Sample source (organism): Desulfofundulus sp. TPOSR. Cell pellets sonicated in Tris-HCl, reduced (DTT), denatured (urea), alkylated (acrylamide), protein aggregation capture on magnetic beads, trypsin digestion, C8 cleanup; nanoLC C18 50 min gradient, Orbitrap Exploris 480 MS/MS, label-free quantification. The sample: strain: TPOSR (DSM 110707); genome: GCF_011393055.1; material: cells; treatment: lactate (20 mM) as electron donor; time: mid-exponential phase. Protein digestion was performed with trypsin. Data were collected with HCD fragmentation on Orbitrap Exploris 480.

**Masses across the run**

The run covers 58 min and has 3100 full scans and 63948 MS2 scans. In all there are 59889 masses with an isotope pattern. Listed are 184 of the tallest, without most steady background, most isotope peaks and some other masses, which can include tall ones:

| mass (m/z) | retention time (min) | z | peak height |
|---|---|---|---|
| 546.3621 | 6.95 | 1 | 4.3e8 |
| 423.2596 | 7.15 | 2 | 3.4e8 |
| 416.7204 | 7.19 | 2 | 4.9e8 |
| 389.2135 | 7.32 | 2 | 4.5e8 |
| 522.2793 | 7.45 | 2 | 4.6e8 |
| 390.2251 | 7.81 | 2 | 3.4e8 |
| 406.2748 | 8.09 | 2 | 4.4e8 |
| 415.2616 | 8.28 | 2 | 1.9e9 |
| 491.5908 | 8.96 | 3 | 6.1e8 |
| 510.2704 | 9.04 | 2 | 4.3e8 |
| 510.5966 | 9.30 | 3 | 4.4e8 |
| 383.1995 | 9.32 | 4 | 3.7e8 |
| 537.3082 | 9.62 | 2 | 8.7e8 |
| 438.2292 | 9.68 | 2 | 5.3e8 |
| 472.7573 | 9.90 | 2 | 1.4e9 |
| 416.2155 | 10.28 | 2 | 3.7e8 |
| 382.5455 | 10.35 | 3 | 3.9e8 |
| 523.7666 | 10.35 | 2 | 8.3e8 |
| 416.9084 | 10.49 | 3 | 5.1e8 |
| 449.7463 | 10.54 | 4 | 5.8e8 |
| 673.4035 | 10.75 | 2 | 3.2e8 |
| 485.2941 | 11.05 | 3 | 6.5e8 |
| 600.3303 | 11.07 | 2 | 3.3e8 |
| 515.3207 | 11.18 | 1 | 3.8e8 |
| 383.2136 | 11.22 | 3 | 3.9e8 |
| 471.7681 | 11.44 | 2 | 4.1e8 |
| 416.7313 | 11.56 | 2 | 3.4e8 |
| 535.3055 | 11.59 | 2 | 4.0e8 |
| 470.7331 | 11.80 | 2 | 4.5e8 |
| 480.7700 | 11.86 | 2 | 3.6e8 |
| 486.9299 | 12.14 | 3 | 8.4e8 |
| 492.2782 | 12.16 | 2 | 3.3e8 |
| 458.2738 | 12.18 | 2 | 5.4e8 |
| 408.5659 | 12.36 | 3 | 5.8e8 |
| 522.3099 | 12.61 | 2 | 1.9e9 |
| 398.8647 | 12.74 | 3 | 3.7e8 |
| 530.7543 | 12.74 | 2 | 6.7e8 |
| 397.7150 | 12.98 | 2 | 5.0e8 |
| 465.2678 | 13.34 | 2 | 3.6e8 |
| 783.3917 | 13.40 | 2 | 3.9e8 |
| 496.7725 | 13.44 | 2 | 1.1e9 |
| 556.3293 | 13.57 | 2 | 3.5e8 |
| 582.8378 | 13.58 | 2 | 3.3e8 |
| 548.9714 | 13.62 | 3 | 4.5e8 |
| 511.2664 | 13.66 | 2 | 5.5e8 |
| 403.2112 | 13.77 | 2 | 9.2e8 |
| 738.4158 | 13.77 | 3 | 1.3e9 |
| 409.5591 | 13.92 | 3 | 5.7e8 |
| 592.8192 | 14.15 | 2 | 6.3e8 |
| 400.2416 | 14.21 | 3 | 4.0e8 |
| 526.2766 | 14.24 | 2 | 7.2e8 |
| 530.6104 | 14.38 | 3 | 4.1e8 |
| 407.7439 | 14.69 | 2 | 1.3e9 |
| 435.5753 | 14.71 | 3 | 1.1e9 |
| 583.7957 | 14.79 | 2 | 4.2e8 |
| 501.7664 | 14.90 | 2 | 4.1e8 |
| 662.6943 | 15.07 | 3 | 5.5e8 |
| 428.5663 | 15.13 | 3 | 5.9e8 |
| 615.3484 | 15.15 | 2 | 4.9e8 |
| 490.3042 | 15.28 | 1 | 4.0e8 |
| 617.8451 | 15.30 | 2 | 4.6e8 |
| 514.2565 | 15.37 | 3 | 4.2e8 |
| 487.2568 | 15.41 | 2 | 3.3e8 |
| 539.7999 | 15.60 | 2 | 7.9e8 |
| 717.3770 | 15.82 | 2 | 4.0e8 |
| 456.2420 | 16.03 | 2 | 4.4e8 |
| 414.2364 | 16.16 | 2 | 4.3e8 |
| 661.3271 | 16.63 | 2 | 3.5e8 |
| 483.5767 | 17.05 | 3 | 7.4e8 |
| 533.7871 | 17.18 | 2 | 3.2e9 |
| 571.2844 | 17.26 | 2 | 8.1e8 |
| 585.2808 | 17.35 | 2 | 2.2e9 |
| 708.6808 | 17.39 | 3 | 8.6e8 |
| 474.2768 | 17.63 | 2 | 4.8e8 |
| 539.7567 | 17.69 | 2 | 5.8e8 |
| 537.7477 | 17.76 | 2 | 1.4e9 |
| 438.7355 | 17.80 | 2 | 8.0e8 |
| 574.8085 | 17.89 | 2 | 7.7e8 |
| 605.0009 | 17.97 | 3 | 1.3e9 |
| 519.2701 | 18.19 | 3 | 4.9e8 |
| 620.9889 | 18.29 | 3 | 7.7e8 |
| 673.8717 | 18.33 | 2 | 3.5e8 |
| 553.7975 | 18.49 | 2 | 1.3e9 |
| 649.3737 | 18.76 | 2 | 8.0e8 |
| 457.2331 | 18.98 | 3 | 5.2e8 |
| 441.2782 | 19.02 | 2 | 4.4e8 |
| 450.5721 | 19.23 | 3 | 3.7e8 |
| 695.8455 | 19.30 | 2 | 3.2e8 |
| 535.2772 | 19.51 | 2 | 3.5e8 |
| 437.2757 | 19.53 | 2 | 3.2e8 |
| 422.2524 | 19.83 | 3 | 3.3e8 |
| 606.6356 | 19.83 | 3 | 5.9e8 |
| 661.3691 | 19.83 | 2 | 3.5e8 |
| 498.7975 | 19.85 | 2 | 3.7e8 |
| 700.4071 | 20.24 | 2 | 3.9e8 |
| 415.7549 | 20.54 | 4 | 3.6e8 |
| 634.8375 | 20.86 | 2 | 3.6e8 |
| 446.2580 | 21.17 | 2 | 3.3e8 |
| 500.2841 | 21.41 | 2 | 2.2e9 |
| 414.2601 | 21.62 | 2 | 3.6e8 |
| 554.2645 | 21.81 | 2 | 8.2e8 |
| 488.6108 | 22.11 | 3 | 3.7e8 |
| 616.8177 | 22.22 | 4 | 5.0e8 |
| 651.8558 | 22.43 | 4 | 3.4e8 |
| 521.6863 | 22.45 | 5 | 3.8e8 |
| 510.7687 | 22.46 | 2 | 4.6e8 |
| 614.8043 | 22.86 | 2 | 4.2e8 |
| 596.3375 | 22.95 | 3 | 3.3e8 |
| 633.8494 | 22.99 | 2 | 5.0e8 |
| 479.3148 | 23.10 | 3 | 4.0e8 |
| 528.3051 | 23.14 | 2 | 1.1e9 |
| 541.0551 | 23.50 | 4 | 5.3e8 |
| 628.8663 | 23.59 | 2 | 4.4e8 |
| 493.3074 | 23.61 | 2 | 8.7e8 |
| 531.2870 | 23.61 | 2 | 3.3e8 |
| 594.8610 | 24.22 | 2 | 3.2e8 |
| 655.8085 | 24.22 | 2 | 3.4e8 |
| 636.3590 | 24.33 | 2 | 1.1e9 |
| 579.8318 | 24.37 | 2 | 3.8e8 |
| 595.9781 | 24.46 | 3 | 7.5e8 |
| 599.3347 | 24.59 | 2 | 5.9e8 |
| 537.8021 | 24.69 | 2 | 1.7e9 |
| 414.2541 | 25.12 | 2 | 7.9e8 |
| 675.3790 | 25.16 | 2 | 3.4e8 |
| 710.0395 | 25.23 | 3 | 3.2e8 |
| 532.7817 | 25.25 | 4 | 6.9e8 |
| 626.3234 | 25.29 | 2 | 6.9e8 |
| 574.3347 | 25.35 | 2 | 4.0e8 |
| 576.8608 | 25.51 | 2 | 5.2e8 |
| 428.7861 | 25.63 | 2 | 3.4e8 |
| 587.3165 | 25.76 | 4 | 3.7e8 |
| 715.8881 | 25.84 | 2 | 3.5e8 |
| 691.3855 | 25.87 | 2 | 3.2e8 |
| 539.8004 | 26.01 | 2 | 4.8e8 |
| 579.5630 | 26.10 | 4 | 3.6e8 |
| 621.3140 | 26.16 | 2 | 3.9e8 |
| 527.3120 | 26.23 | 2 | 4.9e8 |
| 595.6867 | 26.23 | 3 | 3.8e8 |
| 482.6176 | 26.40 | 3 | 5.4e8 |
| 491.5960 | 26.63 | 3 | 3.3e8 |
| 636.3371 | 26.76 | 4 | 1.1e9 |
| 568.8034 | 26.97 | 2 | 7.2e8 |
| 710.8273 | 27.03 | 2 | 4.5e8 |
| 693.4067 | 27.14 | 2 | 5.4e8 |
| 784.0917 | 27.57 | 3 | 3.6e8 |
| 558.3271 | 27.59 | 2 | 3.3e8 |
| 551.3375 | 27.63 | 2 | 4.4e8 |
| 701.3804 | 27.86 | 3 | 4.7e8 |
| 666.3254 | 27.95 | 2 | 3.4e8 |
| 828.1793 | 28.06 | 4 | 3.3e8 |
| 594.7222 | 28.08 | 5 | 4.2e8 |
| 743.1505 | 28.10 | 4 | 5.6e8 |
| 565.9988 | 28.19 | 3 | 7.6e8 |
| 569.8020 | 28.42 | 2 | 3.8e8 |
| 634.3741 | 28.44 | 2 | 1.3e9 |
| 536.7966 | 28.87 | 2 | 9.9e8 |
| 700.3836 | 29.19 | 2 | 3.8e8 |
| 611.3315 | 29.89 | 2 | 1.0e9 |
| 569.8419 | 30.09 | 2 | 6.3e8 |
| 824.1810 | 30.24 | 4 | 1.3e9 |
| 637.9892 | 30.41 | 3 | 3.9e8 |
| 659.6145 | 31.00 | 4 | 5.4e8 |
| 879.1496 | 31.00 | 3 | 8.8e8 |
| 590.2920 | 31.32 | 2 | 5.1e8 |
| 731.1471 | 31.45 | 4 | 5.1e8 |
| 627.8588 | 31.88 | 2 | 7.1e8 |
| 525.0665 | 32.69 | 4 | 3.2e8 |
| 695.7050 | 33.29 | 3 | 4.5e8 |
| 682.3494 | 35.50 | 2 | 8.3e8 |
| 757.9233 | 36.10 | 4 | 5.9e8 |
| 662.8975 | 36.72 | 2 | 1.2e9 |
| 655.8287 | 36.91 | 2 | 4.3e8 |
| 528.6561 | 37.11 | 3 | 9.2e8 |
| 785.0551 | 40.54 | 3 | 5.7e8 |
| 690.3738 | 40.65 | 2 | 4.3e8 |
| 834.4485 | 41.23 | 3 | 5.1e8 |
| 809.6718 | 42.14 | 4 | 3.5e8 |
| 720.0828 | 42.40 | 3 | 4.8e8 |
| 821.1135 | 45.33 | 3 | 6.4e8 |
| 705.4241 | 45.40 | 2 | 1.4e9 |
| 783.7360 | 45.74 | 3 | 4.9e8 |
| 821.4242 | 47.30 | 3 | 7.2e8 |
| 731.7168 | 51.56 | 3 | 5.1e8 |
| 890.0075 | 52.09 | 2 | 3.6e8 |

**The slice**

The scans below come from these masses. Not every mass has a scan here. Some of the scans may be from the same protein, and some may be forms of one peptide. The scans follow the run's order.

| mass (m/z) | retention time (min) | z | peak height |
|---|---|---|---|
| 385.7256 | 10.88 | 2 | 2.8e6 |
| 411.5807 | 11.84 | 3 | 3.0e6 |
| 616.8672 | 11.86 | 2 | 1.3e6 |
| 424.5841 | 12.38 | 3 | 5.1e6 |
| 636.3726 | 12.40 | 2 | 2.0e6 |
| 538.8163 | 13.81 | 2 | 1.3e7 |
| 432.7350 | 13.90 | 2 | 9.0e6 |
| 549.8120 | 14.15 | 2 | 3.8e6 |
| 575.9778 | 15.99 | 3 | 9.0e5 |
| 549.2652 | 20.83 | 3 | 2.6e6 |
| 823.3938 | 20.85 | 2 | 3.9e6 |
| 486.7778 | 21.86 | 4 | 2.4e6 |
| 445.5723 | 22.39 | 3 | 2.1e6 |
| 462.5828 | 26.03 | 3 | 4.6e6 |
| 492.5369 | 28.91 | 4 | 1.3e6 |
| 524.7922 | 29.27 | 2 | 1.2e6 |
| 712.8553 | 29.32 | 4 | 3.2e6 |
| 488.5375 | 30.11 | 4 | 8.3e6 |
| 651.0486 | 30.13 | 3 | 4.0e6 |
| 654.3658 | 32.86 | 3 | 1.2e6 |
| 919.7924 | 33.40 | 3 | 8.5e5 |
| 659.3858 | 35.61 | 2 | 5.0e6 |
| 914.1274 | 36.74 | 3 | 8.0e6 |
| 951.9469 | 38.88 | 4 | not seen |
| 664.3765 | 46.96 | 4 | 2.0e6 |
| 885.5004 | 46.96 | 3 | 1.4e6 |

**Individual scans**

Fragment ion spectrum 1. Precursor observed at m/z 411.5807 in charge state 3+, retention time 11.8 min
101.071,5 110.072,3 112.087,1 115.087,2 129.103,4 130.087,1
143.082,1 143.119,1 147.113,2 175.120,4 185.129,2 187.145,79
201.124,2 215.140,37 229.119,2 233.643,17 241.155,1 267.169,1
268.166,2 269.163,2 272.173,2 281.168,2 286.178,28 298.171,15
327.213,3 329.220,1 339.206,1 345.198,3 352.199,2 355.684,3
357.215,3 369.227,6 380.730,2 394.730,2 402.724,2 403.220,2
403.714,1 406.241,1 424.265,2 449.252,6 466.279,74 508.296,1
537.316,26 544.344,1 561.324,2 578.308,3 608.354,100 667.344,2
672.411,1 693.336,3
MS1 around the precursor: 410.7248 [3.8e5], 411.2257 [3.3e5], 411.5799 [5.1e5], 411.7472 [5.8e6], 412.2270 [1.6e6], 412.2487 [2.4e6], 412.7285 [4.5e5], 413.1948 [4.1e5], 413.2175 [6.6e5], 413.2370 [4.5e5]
Candidate: RGIPHQVLNAK 0.90
From: Protein translocase subunit SecA (secA, A0A1M6BYY3, Desulfofundulus thermosubterraneus)
Interpreted peaks:
- y1+, 147.113
- y5+, 544.344
- y6+, 672.411
- b3+, 327.213
- b4+, 424.265
- b5+, 561.324
- b5++, 281.168
- b6++, 345.198
- b7++, 394.730
- b9++, 508.296
- y1-H2O+, 129.103
- y1-NH3+, 130.087
- y2-NH3+, 201.124
- imm(Q), 101.071
- imm(H), 110.072
- imm(R-NH3), 112.087

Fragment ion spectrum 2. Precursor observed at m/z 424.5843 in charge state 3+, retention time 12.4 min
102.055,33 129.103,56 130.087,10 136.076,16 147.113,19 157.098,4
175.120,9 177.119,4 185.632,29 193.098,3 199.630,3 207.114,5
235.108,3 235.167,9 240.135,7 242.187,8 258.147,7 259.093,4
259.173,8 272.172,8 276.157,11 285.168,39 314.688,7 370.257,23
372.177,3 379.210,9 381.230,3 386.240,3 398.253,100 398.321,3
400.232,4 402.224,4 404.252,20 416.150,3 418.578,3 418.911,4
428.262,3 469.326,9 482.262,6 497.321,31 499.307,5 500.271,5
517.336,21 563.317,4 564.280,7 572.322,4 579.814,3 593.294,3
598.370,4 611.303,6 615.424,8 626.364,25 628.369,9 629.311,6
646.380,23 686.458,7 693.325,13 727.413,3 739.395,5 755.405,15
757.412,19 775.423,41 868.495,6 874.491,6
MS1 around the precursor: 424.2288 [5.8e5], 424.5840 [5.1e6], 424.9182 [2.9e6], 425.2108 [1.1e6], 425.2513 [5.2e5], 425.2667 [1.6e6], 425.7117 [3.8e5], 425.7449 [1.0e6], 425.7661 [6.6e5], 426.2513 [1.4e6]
Candidate: RQIVEELKEK 0.99
From: Protein translocase subunit SecA (secA, A0A1M6BYY3, Desulfofundulus thermosubterraneus)
Interpreted peaks:
- y1+, 147.113
- y2+, 276.157
- y3+, 404.252
- y4+, 517.336
- y4++, 259.173
- y5+, 646.380
- y6+, 775.423
- y7+, 874.491
- b2+, 285.168
- b3+, 398.253
- b3++, 199.630
- b4+, 497.321
- b5+, 626.364
- b6+, 755.405
- b7+, 868.495
- b9++, 563.317
- y1-H2O+, 129.103
- y1-NH3+, 130.087
- y2-H2O+, 258.147
- y3-H2O+, 386.240
- y5-H2O+, 628.369
- y5-H2O++, 314.688
- y6-H2O+, 757.412
- y6-H2O++, 379.210
- b3-NH3+, 381.230
- a3+, 370.257
- a4+, 469.326
- a5+, 598.370
- a6+, 727.413
- precursor-H2O+++, 418.578
- precursor-NH3+++, 418.911
- LK internal, 242.187
- EE internal, 259.093
- EEL internal, 372.177
- EELK internal, 500.271
- imm(E), 102.055

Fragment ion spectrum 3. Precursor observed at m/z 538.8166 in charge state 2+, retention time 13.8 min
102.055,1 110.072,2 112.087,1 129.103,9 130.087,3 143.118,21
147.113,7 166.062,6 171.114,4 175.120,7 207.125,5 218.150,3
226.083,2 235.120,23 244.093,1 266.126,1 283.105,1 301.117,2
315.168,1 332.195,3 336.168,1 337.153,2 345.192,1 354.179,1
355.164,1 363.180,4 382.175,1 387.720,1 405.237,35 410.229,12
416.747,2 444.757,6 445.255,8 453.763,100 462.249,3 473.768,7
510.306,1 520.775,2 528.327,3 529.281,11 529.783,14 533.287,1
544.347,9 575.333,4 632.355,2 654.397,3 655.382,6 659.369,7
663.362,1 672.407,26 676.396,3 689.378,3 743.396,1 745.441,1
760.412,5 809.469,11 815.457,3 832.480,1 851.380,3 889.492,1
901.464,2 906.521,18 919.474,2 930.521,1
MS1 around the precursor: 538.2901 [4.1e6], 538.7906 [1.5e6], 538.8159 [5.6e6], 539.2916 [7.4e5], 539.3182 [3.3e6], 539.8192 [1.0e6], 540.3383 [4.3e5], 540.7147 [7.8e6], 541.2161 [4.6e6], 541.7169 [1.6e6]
Compared with scan 1, this peptide measures about 156.10 Da lighter. Recurring here: that scan's y1+, y5+ and y6+. Moved by the same mass: scan 1's b3+ to 171.114 (b2+ here).
Candidate: GIPHQVLNAK 0.99
From: Protein translocase subunit SecA (secA, A0A1M6BYY3, Desulfofundulus thermosubterraneus)
Interpreted peaks:
- y1+, 147.113
- y2+, 218.150
- y3+, 332.195
- y5+, 544.347
- y6+, 672.407
- y7+, 809.469
- y7++, 405.237
- y8+, 906.521
- y8++, 453.763
- y9++, 510.306
- b2+, 171.114
- b5+, 533.287
- b6+, 632.355
- b7+, 745.441
- b9+, 930.521
- y1-H2O+, 129.103
- y1-NH3+, 130.087
- y3-NH3+, 315.168
- y6-NH3+, 655.382
- y8-NH3+, 889.492
- y8-NH3++, 445.255
- a2+, 143.118
- PH-CO internal, 207.125
- PH internal, 235.120
- HQ internal, 266.126
- PHQ internal, 363.180
- PHQV internal, 462.249
- PHQVL internal, 575.333
- PHQVLN internal, 689.378
- imm(H), 110.072

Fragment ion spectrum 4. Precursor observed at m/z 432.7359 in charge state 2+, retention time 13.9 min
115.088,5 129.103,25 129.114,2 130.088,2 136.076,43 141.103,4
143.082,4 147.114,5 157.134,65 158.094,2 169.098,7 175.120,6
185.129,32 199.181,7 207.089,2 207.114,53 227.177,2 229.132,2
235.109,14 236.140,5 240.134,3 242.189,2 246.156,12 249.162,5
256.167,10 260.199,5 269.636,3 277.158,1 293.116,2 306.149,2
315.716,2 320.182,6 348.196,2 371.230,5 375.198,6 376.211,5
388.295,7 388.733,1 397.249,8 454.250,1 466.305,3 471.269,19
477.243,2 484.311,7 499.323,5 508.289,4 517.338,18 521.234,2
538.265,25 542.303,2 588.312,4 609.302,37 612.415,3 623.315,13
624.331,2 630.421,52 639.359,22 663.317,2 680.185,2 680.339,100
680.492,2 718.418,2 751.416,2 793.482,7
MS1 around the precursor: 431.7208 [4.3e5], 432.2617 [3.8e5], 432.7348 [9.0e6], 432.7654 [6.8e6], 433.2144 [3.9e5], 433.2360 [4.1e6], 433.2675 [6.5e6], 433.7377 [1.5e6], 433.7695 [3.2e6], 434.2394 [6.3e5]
Candidate: ALAAYEAR 0.99
From: Protein translocase subunit SecA (secA, A0A1M6BYY3, Desulfofundulus thermosubterraneus)
Interpreted peaks:
- y1+, 175.120
- y2+, 246.156
- y3+, 375.198
- y4+, 538.265
- y4++, 269.636
- y5+, 609.302
- y6+, 680.339
- b2+, 185.129
- b3+, 256.167
- y1-NH3+, 158.094
- y2-NH3+, 229.132
- y4-NH3+, 521.234
- y6-NH3+, 663.317
- a2+, 157.134
- AA-CO internal, 115.088
- AA internal, 143.082
- AY-CO internal, 207.114
- AY internal, 235.109
- YE internal, 293.116
- AAY internal, 306.149
- imm(R), 129.114
- imm(Y), 136.076

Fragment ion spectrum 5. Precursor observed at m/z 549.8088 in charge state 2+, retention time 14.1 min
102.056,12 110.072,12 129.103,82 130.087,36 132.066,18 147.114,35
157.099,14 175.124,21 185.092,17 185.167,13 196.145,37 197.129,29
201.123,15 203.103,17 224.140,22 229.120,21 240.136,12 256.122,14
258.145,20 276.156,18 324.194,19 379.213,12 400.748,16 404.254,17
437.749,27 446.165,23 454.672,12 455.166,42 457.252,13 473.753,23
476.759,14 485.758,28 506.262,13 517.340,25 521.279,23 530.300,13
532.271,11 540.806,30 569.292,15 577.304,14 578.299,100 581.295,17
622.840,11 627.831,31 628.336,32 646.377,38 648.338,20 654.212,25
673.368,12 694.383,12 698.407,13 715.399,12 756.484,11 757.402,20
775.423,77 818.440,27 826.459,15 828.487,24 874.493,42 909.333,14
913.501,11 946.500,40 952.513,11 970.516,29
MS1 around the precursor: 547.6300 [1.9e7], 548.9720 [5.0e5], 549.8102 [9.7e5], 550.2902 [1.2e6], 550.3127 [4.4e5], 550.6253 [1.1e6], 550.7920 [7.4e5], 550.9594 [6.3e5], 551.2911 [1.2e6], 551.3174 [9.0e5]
Compared with scan 2, the neutral mass is about 173.13 Da lighter. Recurring here: scan 2's y1+, y2+, y3+, y4+, y5+, y6+ and y7+. Moved by the same mass, divided by the ion's charge: that scan's b4+ to 324.194 (b3+ here), b9++ to 476.759 (b8++ here).
Candidate: [Gln->pyro-Glu]-QIVEELKEK 0.99
From: Protein translocase subunit SecA (secA, A0A1M6BYY3, Desulfofundulus thermosubterraneus)
Interpreted peaks:
- y1+, 147.114
- y2+, 276.156
- y3+, 404.254
- y4+, 517.340
- y5+, 646.377
- y6+, 775.423
- y7+, 874.493
- y7++, 437.749
- b3+, 324.194
- b8+, 952.513
- b8++, 476.759
- y1-H2O+, 129.103
- y1-NH3+, 130.087
- y2-H2O+, 258.145
- y6-H2O+, 757.402
- y6-H2O++, 379.213
- a2+, 197.129
- precursor-H2O++, 540.806
- imm(E), 102.056

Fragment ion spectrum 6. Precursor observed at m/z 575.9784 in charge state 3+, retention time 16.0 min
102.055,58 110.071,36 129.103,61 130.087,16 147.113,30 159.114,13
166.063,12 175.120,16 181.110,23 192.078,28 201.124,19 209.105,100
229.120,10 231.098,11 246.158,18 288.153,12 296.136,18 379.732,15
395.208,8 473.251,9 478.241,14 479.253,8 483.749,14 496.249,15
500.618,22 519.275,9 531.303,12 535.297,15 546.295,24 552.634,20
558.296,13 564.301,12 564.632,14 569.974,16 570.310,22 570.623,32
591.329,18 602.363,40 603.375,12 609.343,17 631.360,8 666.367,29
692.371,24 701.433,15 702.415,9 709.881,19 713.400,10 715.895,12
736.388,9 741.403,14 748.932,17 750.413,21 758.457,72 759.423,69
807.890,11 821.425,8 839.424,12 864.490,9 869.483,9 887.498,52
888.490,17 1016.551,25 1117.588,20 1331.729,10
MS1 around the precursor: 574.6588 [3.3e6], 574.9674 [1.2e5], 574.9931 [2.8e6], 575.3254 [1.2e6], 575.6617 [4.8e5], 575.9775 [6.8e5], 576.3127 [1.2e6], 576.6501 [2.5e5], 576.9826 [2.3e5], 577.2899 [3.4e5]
Candidate: AHSVTLTEEGVARVEK 0.99
From: Protein translocase subunit SecA (secA, A0A1M6BYY3, Desulfofundulus thermosubterraneus)
Interpreted peaks:
- y1+, 147.113
- y5+, 602.363
- y6+, 701.433
- y7+, 758.457
- y7++, 379.732
- y8+, 887.498
- y9+, 1016.551
- y10+, 1117.588
- y12+, 1331.729
- y12++, 666.367
- y13++, 715.895
- y14++, 759.423
- b2+, 209.105
- b3+, 296.136
- b4+, 395.208
- b5+, 496.249
- b6+, 609.343
- b8+, 839.424
- y1-H2O+, 129.103
- y1-NH3+, 130.087
- y8-H2O+, 869.483
- y14-H2O++, 750.413
- b5-H2O+, 478.241
- b6-H2O+, 591.329
- b7-H2O+, 692.371
- b8-H2O+, 821.425
- a2+, 181.110
- precursor-H2O+++, 569.974
- precursor-NH3+++, 570.310
- VT internal, 201.124
- VE internal, 229.120
- TE internal, 231.098
- imm(E), 102.055
- imm(H), 110.071

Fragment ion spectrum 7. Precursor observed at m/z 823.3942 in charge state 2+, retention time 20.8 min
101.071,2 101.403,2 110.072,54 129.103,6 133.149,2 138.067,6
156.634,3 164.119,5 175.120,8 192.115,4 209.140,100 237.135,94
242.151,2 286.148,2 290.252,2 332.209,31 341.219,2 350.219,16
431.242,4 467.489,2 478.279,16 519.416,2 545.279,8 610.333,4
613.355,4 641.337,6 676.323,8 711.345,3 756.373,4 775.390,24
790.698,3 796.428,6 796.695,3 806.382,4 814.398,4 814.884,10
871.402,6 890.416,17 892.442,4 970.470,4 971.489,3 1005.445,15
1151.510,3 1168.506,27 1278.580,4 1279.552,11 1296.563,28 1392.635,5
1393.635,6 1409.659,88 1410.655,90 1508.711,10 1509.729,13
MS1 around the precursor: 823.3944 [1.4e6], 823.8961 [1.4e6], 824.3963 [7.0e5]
Candidate: HVLQYDDVMNQQR 0.99
From: Protein translocase subunit SecA (secA, A0A1M6BYY3, Desulfofundulus thermosubterraneus)
Interpreted peaks:
- y1+, 175.120
- y3+, 431.242
- y4+, 545.279
- y5+, 676.323
- y6+, 775.390
- y7+, 890.416
- y8+, 1005.445
- y9+, 1168.506
- y10+, 1296.563
- y11+, 1409.659
- y12+, 1508.711
- b2+, 237.135
- b3+, 350.219
- b4+, 478.279
- b5+, 641.337
- b6+, 756.373
- b7+, 871.402
- b8+, 970.470
- y2-NH3+, 286.148
- y10-NH3+, 1279.552
- y11-NH3+, 1392.635
- b3-H2O+, 332.209
- a2+, 209.140
- precursor-H2O++, 814.398
- precursor-NH3++, 814.884
- LQ internal, 242.151
- VLQ internal, 341.219
- imm(Q), 101.071
- imm(H), 110.072
- y11-NH3+ isotope, 1393.635
- y11+ isotope, 1410.655

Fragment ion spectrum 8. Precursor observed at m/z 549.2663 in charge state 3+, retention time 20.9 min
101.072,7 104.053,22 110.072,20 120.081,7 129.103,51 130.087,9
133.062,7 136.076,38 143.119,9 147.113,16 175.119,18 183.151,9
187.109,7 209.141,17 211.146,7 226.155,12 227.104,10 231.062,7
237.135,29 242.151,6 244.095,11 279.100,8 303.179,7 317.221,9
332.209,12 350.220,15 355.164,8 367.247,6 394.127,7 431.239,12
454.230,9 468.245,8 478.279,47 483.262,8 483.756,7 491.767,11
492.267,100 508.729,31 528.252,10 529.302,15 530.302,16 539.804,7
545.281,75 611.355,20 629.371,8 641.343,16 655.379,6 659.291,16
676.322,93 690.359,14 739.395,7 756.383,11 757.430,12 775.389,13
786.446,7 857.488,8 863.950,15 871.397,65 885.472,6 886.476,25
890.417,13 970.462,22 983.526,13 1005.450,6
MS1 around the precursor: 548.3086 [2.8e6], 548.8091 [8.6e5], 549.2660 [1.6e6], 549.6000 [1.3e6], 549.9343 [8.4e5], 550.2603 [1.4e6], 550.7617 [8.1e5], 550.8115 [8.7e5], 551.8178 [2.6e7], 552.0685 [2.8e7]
The same neutral mass as scan 7, at another charge and at about the same time. Shared peaks include that scan's b8+, y1+, y3+, y4+, y5+, y6+, y7+ and y8+.
Candidate: HVLQYDDVMNQQR 0.99
From: Protein translocase subunit SecA (secA, A0A1M6BYY3, Desulfofundulus thermosubterraneus)
Interpreted peaks:
- y1+, 175.119
- y2+, 303.179
- y3+, 431.239
- y4+, 545.281
- y5+, 676.322
- y6+, 775.389
- y7+, 890.417
- y8+, 1005.450
- b2+, 237.135
- b3+, 350.220
- b4+, 478.279
- b5+, 641.343
- b7+, 871.397
- b8+, 970.462
- y4-NH3+, 528.252
- y5-NH3+, 659.291
- b3-H2O+, 332.209
- a2+, 209.141
- DD internal, 231.062
- LQ internal, 242.151
- YD internal, 279.100
- YDD internal, 394.127
- imm(Q), 101.072
- imm(M), 104.053
- imm(H), 110.072
- imm(Y), 136.076

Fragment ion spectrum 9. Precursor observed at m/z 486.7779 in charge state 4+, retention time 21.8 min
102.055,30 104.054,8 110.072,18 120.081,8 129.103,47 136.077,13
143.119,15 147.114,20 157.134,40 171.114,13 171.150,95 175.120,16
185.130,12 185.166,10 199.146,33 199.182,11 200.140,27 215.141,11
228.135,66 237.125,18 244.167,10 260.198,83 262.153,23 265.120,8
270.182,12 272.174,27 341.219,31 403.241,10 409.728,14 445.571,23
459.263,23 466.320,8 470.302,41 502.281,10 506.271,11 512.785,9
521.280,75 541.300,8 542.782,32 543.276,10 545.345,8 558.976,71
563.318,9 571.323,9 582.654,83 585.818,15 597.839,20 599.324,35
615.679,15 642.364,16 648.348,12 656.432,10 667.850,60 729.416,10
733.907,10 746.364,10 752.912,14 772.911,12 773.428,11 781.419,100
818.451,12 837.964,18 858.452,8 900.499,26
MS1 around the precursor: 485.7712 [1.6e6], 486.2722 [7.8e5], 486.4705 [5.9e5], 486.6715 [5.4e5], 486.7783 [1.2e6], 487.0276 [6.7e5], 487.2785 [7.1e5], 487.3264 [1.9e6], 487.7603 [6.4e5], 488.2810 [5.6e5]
Candidate: VVALGGLHIIGTERHESR 0.99
From: Protein translocase subunit SecA (secA, A0A1M6BYY3, Desulfofundulus thermosubterraneus)
Interpreted peaks:
- y1+, 175.120
- y2+, 262.153
- y9++, 542.782
- y10++, 599.324
- y11++, 667.850
- y11+++, 445.571
- y13++, 752.912
- y14++, 781.419
- y14+++, 521.280
- y15++, 837.964
- y15+++, 558.976
- y16+++, 582.654
- y17+++, 615.679
- b2+, 199.146
- b3+, 270.182
- y14-NH3++, 772.911
- a2+, 171.150
- VA-CO internal, 143.119
- AL-CO internal, 157.134
- VA internal, 171.114
- AL internal, 185.130
- LGG internal, 228.135
- VALG internal, 341.219
- imm(E), 102.055
- imm(H), 110.072

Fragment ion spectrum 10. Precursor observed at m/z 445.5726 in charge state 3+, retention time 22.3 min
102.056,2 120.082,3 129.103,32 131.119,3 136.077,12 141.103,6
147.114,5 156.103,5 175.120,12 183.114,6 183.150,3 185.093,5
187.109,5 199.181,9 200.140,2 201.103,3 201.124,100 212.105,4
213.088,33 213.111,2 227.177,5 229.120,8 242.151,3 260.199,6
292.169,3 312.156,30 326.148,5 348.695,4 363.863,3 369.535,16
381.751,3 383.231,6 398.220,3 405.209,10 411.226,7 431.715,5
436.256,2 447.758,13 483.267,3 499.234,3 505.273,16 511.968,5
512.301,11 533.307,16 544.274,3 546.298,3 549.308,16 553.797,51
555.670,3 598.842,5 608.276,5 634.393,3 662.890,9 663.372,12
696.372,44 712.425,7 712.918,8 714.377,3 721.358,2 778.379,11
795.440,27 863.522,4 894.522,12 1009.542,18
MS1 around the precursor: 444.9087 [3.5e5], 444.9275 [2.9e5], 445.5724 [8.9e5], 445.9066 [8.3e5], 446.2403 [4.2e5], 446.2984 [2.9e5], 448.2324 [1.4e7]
Candidate: DLPDVVYKTER 0.99
From: a variant or close relative of Protein translocase subunit SecA (secA, A0A1M6BYY3, Desulfofundulus thermosubterraneus)
Interpreted peaks:
- y1+, 175.120
- y3+, 405.209
- y4+, 533.307
- y5+, 696.372
- y5++, 348.695
- y6+, 795.440
- y6++, 398.220
- y7+, 894.522
- y7++, 447.758
- y8+, 1009.542
- y8++, 505.273
- y9++, 553.797
- y9+++, 369.535
- b2+, 229.120
- a2+, 201.124
- PD-CO internal, 185.093
- PD internal, 213.088
- YK internal, 292.169
- PDV internal, 312.156
- PDVV internal, 411.226
- imm(E), 102.056
- imm(Y), 136.077

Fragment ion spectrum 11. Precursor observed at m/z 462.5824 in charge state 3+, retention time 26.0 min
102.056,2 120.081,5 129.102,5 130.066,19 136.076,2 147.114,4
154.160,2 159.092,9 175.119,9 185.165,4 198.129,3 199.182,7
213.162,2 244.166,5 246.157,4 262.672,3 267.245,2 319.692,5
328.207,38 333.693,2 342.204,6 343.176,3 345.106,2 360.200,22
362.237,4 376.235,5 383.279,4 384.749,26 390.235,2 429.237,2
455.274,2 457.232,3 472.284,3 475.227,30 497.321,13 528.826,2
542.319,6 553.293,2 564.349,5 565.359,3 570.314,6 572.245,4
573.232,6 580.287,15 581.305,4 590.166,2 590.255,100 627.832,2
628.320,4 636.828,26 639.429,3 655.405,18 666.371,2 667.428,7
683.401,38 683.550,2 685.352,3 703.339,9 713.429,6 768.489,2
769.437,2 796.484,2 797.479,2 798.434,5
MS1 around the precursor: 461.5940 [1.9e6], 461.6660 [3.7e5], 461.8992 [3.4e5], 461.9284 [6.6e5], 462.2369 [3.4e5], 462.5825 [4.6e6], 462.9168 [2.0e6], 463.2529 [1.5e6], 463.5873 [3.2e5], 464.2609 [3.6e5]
Candidate: LLRNWLDDNAR 0.99
From: Protein translocase subunit SecA (secA, A0A1M6BYY3, Desulfofundulus thermosubterraneus)
Interpreted peaks:
- y1+, 175.119
- y2+, 246.157
- y3+, 360.200
- y4+, 475.227
- y5+, 590.255
- y6+, 703.339
- y9++, 580.287
- y10++, 636.828
- b3+, 383.279
- b4+, 497.321
- b5+, 683.401
- b5++, 342.204
- b6+, 796.484
- y3-NH3+, 343.176
- y5-H2O+, 572.245
- y5-NH3+, 573.232
- y10-NH3++, 628.320
- b5-NH3+, 666.371
- b5-NH3++, 333.693
- b6-NH3++, 390.235
- a2+, 199.182
- a5+, 655.405
- a6+, 768.489
- DDN internal, 345.106
- RNW internal, 457.232
- LRNW internal, 570.314
- imm(W), 159.092

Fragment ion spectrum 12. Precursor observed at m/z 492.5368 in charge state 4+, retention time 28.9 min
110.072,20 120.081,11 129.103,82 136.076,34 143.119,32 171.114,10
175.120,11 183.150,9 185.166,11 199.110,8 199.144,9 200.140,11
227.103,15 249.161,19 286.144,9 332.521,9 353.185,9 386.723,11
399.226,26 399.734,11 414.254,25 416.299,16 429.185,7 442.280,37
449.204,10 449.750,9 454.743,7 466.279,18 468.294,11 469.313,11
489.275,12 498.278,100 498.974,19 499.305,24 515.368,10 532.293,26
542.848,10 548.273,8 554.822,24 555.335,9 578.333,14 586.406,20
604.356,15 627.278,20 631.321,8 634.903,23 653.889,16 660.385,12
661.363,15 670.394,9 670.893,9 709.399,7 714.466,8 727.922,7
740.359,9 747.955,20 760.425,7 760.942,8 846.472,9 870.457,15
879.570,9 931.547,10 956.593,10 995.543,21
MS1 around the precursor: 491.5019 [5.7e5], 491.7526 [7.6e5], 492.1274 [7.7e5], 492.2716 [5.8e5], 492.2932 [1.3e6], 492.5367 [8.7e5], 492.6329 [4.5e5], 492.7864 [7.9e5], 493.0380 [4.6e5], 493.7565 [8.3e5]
Candidate: IYGLDVVVIPTHKPM[Oxidation]IR 0.99
From: Protein translocase subunit SecA (secA, A0A1M6BYY3, Desulfofundulus thermosubterraneus)
Interpreted peaks:
- y1+, 175.120
- y4+, 532.293
- y5+, 660.385
- y6++, 399.226
- y7++, 449.750
- y8+, 995.543
- y8++, 498.278
- y8+++, 332.521
- y9++, 554.822
- y10++, 604.356
- y11++, 653.889
- y13++, 760.942
- b6+, 661.363
- b7+, 760.425
- y4-CH4SO+, 468.294
- y8-CH4SO+, 931.547
- y8-CH4SO++, 466.279
- y8-H2O++, 489.275
- a2+, 249.161
- YGLD internal, 449.204
- imm(H), 110.072
- imm(Y), 136.076

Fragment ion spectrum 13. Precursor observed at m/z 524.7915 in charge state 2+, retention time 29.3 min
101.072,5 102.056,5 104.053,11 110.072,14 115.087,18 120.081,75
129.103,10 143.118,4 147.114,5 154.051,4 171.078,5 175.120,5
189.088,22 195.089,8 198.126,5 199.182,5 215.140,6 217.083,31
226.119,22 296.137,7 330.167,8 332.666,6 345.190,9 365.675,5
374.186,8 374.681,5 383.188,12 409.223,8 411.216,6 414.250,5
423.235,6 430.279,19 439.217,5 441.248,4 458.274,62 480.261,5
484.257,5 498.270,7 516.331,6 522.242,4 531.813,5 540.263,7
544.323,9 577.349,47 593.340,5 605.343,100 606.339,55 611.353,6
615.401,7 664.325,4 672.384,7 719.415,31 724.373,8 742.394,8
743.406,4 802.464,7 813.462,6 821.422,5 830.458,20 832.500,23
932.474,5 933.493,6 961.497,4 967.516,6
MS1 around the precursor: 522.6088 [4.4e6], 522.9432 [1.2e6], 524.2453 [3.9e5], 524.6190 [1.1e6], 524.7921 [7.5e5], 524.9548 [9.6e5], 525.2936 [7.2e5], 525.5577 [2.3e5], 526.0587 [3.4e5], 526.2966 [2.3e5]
Candidate: SEILSQMLK 0.98
From: a variant or close relative of Protein translocase subunit SecA (secA, A0A1M6BYY3, Desulfofundulus thermosubterraneus)
Interpreted peaks:
- y1+, 147.114
- y5+, 606.339
- y6+, 719.415
- y7+, 832.500
- b2+, 217.083
- b3+, 330.167
- y1-H2O+, 129.103
- a2+, 189.088
- imm(Q), 101.072
- imm(E), 102.056
- imm(M), 104.053

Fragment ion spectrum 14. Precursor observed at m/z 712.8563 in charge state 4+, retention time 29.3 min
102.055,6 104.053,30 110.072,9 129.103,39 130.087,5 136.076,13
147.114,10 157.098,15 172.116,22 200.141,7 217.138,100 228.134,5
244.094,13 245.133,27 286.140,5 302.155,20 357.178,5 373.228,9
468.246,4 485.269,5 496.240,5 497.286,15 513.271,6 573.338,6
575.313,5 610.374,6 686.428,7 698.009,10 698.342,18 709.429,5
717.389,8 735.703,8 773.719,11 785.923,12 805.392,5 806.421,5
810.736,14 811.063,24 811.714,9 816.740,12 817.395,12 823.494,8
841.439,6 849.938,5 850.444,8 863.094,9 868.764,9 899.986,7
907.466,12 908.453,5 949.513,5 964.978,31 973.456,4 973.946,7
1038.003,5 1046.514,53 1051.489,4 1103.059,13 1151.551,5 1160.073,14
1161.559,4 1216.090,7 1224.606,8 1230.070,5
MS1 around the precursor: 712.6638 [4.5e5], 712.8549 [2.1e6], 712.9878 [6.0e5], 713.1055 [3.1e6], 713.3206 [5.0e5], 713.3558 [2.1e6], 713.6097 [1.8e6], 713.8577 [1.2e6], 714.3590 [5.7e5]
Candidate: MLGVENLYDDQHMQLTHHLNQALK 0.99
From: Protein translocase subunit SecA (secA, A0A1M6BYY3, Desulfofundulus thermosubterraneus)
Interpreted peaks:
- y1+, 147.114
- y5+, 573.338
- y6+, 686.428
- y12++, 717.389
- y13++, 785.923
- y15++, 907.466
- y16++, 964.978
- y17++, 1046.514
- y17+++, 698.009
- y18++, 1103.059
- y18+++, 735.703
- y19++, 1160.073
- y19+++, 773.719
- y20++, 1224.606
- y20+++, 816.740
- y22+++, 868.764
- b2+, 245.133
- b3+, 302.155
- y1-H2O+, 129.103
- y1-NH3+, 130.087
- y14-NH3++, 841.439
- y17-NH3++, 1038.003
- y19-NH3++, 1151.551
- y20-NH3++, 1216.090
- a2+, 217.138
- GV internal, 157.098
- NL-CO internal, 200.141
- NL internal, 228.134
- EN internal, 244.094
- GVE internal, 286.140
- ENL internal, 357.178
- imm(E), 102.055
- imm(M), 104.053
- imm(H), 110.072
- imm(Y), 136.076
- y17+++ isotope, 698.342

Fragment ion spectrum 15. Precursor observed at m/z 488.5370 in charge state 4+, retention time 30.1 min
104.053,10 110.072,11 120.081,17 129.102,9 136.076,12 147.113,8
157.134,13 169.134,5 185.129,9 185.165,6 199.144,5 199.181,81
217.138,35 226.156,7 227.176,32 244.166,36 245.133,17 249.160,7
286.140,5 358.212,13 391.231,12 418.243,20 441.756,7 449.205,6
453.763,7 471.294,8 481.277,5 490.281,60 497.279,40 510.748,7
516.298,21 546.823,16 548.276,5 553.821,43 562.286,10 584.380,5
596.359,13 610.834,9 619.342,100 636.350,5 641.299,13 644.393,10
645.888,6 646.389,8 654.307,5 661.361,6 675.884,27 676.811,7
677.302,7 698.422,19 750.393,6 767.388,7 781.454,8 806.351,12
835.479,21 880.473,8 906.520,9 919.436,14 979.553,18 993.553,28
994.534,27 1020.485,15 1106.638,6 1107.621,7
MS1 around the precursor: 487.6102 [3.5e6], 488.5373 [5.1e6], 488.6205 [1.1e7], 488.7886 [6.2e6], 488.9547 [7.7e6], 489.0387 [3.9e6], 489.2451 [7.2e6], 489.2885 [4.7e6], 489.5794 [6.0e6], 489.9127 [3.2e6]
Relative to scan 12, this peptide measures about 16.00 Da lighter. The peaks in common include scan 12's b6+. Moved by the same mass, divided by the ion's charge: scan 12's y4+ to 516.298, y5+ to 644.393, y6++ to 391.231, y7++ to 441.756, y8+ to 979.553.
Candidate: IYGLDVVVIPTHKPMIR 0.99
From: Protein translocase subunit SecA (secA, A0A1M6BYY3, Desulfofundulus thermosubterraneus)
Interpreted peaks:
- y4+, 516.298
- y5+, 644.393
- y6+, 781.454
- y6++, 391.231
- y7++, 441.756
- y8+, 979.553
- y8++, 490.281
- y9++, 546.823
- y10++, 596.359
- y11++, 645.888
- b5+, 562.286
- b6+, 661.361
- y8-H2O++, 481.277
- a2+, 249.160
- GLD internal, 286.140
- YGLD internal, 449.205
- imm(M), 104.053
- imm(H), 110.072
- imm(Y), 136.076
- y11++ isotope, 646.389
Likely co-fragmented peptide: LLMLSAHNILNPK/3 at m/z 488.62, with y1+ 147.113, b2+ 227.176, y2+ 244.166, y3+ 358.212, y4+ 471.294, y5+ 584.380, y6+ 698.422, y7+ 835.479, b8+ 880.473, y8+ 906.520, b9+ 993.553, b10+ 1106.638

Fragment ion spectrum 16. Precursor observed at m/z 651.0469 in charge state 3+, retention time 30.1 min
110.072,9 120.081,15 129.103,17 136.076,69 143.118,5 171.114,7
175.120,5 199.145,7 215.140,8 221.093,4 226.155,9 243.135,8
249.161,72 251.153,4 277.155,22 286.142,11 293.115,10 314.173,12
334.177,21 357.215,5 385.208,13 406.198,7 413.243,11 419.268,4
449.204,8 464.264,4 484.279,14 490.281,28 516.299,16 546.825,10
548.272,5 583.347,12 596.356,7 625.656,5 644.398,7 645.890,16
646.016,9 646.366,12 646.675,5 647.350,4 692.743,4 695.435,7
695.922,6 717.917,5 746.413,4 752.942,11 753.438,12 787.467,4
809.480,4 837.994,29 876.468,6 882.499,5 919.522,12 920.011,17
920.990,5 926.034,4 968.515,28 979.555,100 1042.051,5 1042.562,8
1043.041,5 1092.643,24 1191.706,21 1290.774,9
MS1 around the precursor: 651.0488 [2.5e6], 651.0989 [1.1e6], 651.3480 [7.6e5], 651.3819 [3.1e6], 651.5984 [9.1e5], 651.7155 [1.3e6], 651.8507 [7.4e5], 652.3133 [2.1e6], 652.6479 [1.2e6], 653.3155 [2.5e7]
The same neutral mass as scan 15, in a different charge state and at about the same time. The peaks in common include that scan's y4+, y5+, y8+, y8++, y9++, y10++ and y11++.
Candidate: IYGLDVVVIPTHKPMIR 0.99
From: Protein translocase subunit SecA (secA, A0A1M6BYY3, Desulfofundulus thermosubterraneus)
Interpreted peaks:
- y1+, 175.120
- y4+, 516.299
- y5+, 644.398
- y7+, 882.499
- y8+, 979.555
- y8++, 490.281
- y9+, 1092.643
- y9++, 546.825
- y10+, 1191.706
- y10++, 596.356
- y11+, 1290.774
- y11++, 645.890
- y12++, 695.435
- y13++, 752.942
- y14++, 809.480
- y15++, 837.994
- y16++, 919.522
- b2+, 277.155
- b3+, 334.177
- a2+, 249.161
- GL-CO internal, 143.118
- GL internal, 171.114
- VV internal, 199.145
- YG internal, 221.093
- KP internal, 226.155
- GLD internal, 286.142
- DVV internal, 314.173
- GLDV internal, 385.208
- DVVV internal, 413.243
- YGLD internal, 449.204
- PTHK internal, 464.264
- imm(H), 110.072
- imm(Y), 136.076
- y13++ isotope, 753.438

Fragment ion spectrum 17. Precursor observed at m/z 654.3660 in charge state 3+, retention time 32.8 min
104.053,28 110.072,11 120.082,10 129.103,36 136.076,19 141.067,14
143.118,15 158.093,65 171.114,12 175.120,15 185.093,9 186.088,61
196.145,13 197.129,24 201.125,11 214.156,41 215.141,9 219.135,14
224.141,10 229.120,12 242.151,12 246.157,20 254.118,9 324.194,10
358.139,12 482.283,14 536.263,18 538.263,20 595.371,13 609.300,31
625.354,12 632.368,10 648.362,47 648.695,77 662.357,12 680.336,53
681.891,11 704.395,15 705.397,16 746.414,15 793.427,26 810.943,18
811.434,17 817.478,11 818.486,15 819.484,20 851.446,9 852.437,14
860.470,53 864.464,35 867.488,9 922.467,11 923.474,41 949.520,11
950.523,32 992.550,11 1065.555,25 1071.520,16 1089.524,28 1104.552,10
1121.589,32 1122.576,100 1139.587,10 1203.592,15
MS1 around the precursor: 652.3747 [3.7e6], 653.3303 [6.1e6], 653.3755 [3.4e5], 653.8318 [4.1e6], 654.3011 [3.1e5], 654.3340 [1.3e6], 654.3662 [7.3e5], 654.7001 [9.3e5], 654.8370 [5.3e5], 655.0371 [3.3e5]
Against scan 4, the neutral mass is about 1096.62 Da heavier. The peaks in common include that scan's y1+, y2+, y4+, y5+ and y6+.
Candidate: QIVEELKEKALAAYEAR 0.99
From: Protein translocase subunit SecA (secA, A0A1M6BYY3, Desulfofundulus thermosubterraneus)
Interpreted peaks:
- y1+, 175.120
- y2+, 246.157
- y4+, 538.263
- y5+, 609.300
- y6+, 680.336
- y7+, 793.427
- y8+, 864.464
- y9+, 992.550
- y10+, 1121.589
- y11++, 625.354
- y12++, 681.891
- y13++, 746.414
- y14++, 810.943
- y15++, 860.470
- b2+, 242.151
- y1-NH3+, 158.093
- y10-NH3+, 1104.552
- y15-H2O++, 851.446
- b2-H2O+, 224.141
- b3-NH3+, 324.194
- b11-H2O++, 632.368
- a2+, 214.156
- precursor-H2O+++, 648.362
- precursor-NH3+++, 648.695
- VE-CO internal, 201.125
- VE internal, 229.120
- imm(Y), 136.076

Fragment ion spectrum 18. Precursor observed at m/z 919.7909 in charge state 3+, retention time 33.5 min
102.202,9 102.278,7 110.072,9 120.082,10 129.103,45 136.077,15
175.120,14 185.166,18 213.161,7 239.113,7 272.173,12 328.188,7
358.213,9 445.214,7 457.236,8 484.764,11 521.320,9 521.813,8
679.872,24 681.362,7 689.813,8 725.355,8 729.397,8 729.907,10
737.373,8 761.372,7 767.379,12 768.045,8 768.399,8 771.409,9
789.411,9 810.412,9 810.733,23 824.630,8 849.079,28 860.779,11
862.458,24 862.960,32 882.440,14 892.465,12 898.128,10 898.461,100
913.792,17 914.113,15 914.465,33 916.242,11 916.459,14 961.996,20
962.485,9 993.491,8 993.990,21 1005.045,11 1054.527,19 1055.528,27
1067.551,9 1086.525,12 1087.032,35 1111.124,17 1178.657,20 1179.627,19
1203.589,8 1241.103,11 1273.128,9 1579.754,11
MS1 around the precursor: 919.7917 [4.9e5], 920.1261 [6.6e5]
Candidate: IVDEKWM[Oxidation]DHLDAMDQLREGIGLR via the M+1 peak 0.90
From: Protein translocase subunit SecA (secA, A0A1M6BYY3, Desulfofundulus thermosubterraneus)
Interpreted peaks:
- y1+, 175.120
- y9++, 521.320
- y12++, 679.872
- y13++, 737.373
- y15++, 862.458
- y17++, 993.491
- y18++, 1086.525
- b2+, 213.161
- b3+, 328.188
- b4+, 457.236
- b6+, 771.409
- y18-CH4SO++, 1054.527
- a2+, 185.166
- precursor-CH4SO+++, 898.128
- precursor-NH3+++, 913.792
- imm(H), 110.072
- y15++ isotope, 862.960
- precursor-CH4SO+++ isotope, 898.461
- y17++ isotope, 993.990
- y18++ isotope, 1087.032

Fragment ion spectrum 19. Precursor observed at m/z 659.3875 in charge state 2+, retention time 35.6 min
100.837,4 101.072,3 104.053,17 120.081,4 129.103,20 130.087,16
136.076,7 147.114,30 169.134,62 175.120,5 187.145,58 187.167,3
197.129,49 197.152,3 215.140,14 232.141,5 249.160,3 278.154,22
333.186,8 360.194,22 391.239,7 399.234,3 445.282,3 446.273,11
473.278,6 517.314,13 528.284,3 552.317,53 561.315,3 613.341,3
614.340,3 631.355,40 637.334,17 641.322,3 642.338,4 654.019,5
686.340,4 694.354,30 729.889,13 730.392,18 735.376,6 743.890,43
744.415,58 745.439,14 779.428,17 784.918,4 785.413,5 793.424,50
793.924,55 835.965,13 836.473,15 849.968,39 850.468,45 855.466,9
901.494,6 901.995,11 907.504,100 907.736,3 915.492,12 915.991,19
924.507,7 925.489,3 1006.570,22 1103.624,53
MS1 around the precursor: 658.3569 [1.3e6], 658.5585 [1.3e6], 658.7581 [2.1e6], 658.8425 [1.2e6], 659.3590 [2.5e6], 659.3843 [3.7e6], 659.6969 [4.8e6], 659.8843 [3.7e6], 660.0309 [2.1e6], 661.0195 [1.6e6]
Candidate: TLPVYLNALTGR 0.90
From: Protein translocase subunit SecA (secA, A0A1M6BYY3, Desulfofundulus thermosubterraneus)
Interpreted peaks:
- y1+, 175.120
- y2+, 232.141
- y3+, 333.186
- y4+, 446.273
- y5+, 517.314
- y6+, 631.355
- y8+, 907.504
- y9+, 1006.570
- y10+, 1103.624
- y10++, 552.317
- b2+, 215.140
- y6-H2O+, 613.341
- b2-H2O+, 197.129
- b8-NH3+, 855.466
- a2+, 187.145
- PVY internal, 360.194
- LPVY internal, 473.278
- imm(Y), 136.076

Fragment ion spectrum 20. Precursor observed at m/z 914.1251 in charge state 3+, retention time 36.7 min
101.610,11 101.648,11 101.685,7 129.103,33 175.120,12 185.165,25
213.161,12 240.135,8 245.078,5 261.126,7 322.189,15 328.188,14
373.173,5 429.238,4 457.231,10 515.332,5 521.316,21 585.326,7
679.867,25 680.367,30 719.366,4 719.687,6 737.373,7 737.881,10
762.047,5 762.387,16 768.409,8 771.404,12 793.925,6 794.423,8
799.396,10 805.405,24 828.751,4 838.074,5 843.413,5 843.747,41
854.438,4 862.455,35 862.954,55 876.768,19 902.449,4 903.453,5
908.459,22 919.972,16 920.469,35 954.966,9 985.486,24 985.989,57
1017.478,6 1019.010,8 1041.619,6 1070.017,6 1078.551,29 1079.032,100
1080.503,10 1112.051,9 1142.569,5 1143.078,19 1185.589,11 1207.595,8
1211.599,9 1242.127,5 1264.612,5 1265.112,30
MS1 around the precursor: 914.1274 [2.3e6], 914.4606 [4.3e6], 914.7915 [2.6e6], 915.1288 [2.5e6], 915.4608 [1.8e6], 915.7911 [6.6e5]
Candidate: IVDEKWMDHLDAMDQLREGIGLR 0.99
From: Protein translocase subunit SecA (secA, A0A1M6BYY3, Desulfofundulus thermosubterraneus)
Interpreted peaks:
- y1+, 175.120
- y5+, 515.332
- y9+, 1041.619
- y9++, 521.316
- y12++, 679.867
- y13++, 737.373
- y14++, 793.925
- y15++, 862.455
- y16++, 919.972
- y17++, 985.486
- y19++, 1142.569
- y21++, 1264.612
- y21+++, 843.413
- b2+, 213.161
- b3+, 328.188
- b4+, 457.231
- b5+, 585.326
- b6+, 771.404
- b7+, 902.449
- b8+, 1017.478
- y18-NH3++, 1070.017
- a2+, 185.165
- a4+, 429.238
- precursor-NH3+++, 908.459
- DEK internal, 373.173
- y12++ isotope, 680.367
- y13++ isotope, 737.881
- y14++ isotope, 794.423
- y15++ isotope, 862.954
- b7+ isotope, 903.453
- y16++ isotope, 920.469

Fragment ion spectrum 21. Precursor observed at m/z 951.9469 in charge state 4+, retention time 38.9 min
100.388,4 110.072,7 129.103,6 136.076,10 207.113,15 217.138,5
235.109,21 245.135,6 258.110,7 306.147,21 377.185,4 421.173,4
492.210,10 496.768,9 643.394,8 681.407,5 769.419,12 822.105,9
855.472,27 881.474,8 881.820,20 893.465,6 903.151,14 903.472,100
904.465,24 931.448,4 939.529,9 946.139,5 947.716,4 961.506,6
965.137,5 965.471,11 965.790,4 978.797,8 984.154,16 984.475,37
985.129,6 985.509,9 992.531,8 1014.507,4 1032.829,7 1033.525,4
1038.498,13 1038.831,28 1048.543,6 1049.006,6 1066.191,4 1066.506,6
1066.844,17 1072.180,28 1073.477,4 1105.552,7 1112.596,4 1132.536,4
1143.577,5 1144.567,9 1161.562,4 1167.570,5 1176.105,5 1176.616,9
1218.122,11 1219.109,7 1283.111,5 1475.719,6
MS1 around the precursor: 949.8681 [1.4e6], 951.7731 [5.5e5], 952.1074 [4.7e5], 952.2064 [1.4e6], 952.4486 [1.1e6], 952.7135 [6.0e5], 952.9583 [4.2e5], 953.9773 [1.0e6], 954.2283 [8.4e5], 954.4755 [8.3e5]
Candidate: unassigned

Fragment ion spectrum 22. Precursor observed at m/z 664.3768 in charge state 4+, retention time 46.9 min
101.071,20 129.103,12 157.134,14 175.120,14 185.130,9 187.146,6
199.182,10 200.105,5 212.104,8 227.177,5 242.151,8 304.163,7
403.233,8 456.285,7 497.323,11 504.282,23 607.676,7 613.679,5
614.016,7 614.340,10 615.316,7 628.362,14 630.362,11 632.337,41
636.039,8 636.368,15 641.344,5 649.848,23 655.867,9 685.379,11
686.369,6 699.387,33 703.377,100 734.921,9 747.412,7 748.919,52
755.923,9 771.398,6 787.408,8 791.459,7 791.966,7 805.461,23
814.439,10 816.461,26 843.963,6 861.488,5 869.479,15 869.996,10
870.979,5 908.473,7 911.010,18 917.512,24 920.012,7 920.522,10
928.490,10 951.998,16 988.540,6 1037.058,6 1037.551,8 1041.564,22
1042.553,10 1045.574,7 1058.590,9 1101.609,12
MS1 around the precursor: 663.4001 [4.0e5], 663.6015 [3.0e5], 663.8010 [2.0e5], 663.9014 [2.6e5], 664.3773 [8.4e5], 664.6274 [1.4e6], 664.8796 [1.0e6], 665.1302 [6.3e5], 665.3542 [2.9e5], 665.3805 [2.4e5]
Candidate: RQVLMGENLKEVVLQTIAQTVER 0.99
From: Protein translocase subunit SecA (secA, A0A1M6BYY3, Desulfofundulus thermosubterraneus)
Interpreted peaks:
- y1+, 175.120
- y2+, 304.163
- y3+, 403.233
- y4+, 504.282
- y5+, 632.337
- y6+, 703.377
- y7+, 816.461
- y8+, 917.512
- y9+, 1045.574
- b4+, 497.323
- b5+, 628.362
- b6+, 685.379
- b7+, 814.439
- b9+, 1041.564
- b11++, 649.848
- b12++, 699.387
- b13++, 748.919
- b14++, 805.461
- b15++, 869.479
- b16++, 920.012
- b16+++, 613.679
- y5-NH3+, 615.316
- b11-NH3++, 641.344
- b16-H2O++, 911.010
- IA-CO internal, 157.134
- IA internal, 185.130
- AQ internal, 200.105
- LQ internal, 242.151
- KEVV internal, 456.285
- imm(Q), 101.071
- b16+++ isotope, 614.016

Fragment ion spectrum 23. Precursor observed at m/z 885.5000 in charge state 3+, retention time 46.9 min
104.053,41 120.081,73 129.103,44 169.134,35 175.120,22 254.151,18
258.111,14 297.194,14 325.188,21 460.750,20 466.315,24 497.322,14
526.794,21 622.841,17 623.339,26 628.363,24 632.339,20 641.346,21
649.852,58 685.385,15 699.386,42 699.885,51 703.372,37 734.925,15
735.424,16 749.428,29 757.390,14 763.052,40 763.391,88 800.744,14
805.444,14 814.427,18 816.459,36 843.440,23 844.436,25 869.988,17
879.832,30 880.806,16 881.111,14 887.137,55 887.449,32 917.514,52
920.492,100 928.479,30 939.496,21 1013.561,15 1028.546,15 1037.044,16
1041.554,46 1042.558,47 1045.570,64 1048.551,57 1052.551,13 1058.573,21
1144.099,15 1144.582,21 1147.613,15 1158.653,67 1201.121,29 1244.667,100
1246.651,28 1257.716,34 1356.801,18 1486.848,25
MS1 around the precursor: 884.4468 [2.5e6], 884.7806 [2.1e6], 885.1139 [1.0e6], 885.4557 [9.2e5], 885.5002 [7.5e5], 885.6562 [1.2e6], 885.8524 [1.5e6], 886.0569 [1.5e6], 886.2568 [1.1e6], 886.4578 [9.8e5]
Same neutral mass as scan 22, in a different charge state and at about the same time. Recurring here: that scan's b11++, b12++, y1+, y5+, y6+, y7+, y8+ and y9+.
Candidate: RQVLMGENLKEVVLQTIAQTVER 0.99
From: Protein translocase subunit SecA (secA, A0A1M6BYY3, Desulfofundulus thermosubterraneus)
Interpreted peaks:
- y1+, 175.120
- y5+, 632.339
- y6+, 703.372
- y7+, 816.459
- y8+, 917.514
- y9+, 1045.570
- y10+, 1158.653
- y11+, 1257.716
- y12+, 1356.801
- b4+, 497.322
- b5+, 628.363
- b6+, 685.385
- b7+, 814.427
- b8+, 928.479
- b9+, 1041.554
- b11++, 649.852
- b12++, 699.386
- y9-NH3+, 1028.546
- a9+, 1013.561
- imm(M), 104.053
- b12++ isotope, 699.885
- b9+ isotope, 1042.558

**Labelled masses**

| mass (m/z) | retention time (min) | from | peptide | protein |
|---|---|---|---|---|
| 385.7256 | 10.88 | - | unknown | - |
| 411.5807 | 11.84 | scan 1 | RGIPHQVLNAK | secA |
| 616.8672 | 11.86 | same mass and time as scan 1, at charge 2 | RGIPHQVLNAK | secA |
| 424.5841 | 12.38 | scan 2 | RQIVEELKEK | secA |
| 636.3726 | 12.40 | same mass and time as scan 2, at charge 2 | RQIVEELKEK | secA |
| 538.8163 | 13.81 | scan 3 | GIPHQVLNAK | secA |
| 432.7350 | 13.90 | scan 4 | ALAAYEAR | secA |
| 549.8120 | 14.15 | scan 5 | [Gln->pyro-Glu]-QIVEELKEK | secA |
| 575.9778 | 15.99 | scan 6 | AHSVTLTEEGVARVEK | secA |
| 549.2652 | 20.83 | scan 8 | HVLQYDDVMNQQR | secA |
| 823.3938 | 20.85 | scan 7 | HVLQYDDVMNQQR | secA |
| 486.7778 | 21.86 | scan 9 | VVALGGLHIIGTERHESR | secA |
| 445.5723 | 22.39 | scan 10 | DLPDVVYKTER | a variant or close relative of secA |
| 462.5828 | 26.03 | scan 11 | LLRNWLDDNAR | secA |
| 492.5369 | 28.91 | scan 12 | IYGLDVVVIPTHKPM[Oxidation]IR | secA |
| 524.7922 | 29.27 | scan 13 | SEILSQMLK | a variant or close relative of secA |
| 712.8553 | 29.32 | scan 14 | MLGVENLYDDQHMQLTHHLNQALK | secA |
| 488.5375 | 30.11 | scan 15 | IYGLDVVVIPTHKPMIR | secA |
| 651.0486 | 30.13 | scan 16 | IYGLDVVVIPTHKPMIR | secA |
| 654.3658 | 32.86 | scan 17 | QIVEELKEKALAAYEAR | secA |
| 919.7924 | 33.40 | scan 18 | IVDEKWM[Oxidation]DHLDAMDQLREGIGLR via the M+1 peak | secA |
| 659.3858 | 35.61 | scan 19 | TLPVYLNALTGR | secA |
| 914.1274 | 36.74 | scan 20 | IVDEKWMDHLDAMDQLREGIGLR | secA |
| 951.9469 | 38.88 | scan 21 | unknown | - |
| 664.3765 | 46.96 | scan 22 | RQVLMGENLKEVVLQTIAQTVER | secA |
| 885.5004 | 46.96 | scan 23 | RQVLMGENLKEVVLQTIAQTVER | secA |

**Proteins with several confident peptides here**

- Scans 1, 2, 3, 4, 5, 6, 7, 8, 9, 10, 11, 12, 13, 14, 15, 16, 17, 18, 19, 20, 22 and 23: 17 peptides of Protein translocase subunit SecA (secA, A0A1M6BYY3, Desulfofundulus thermosubterraneus) or of its close relatives.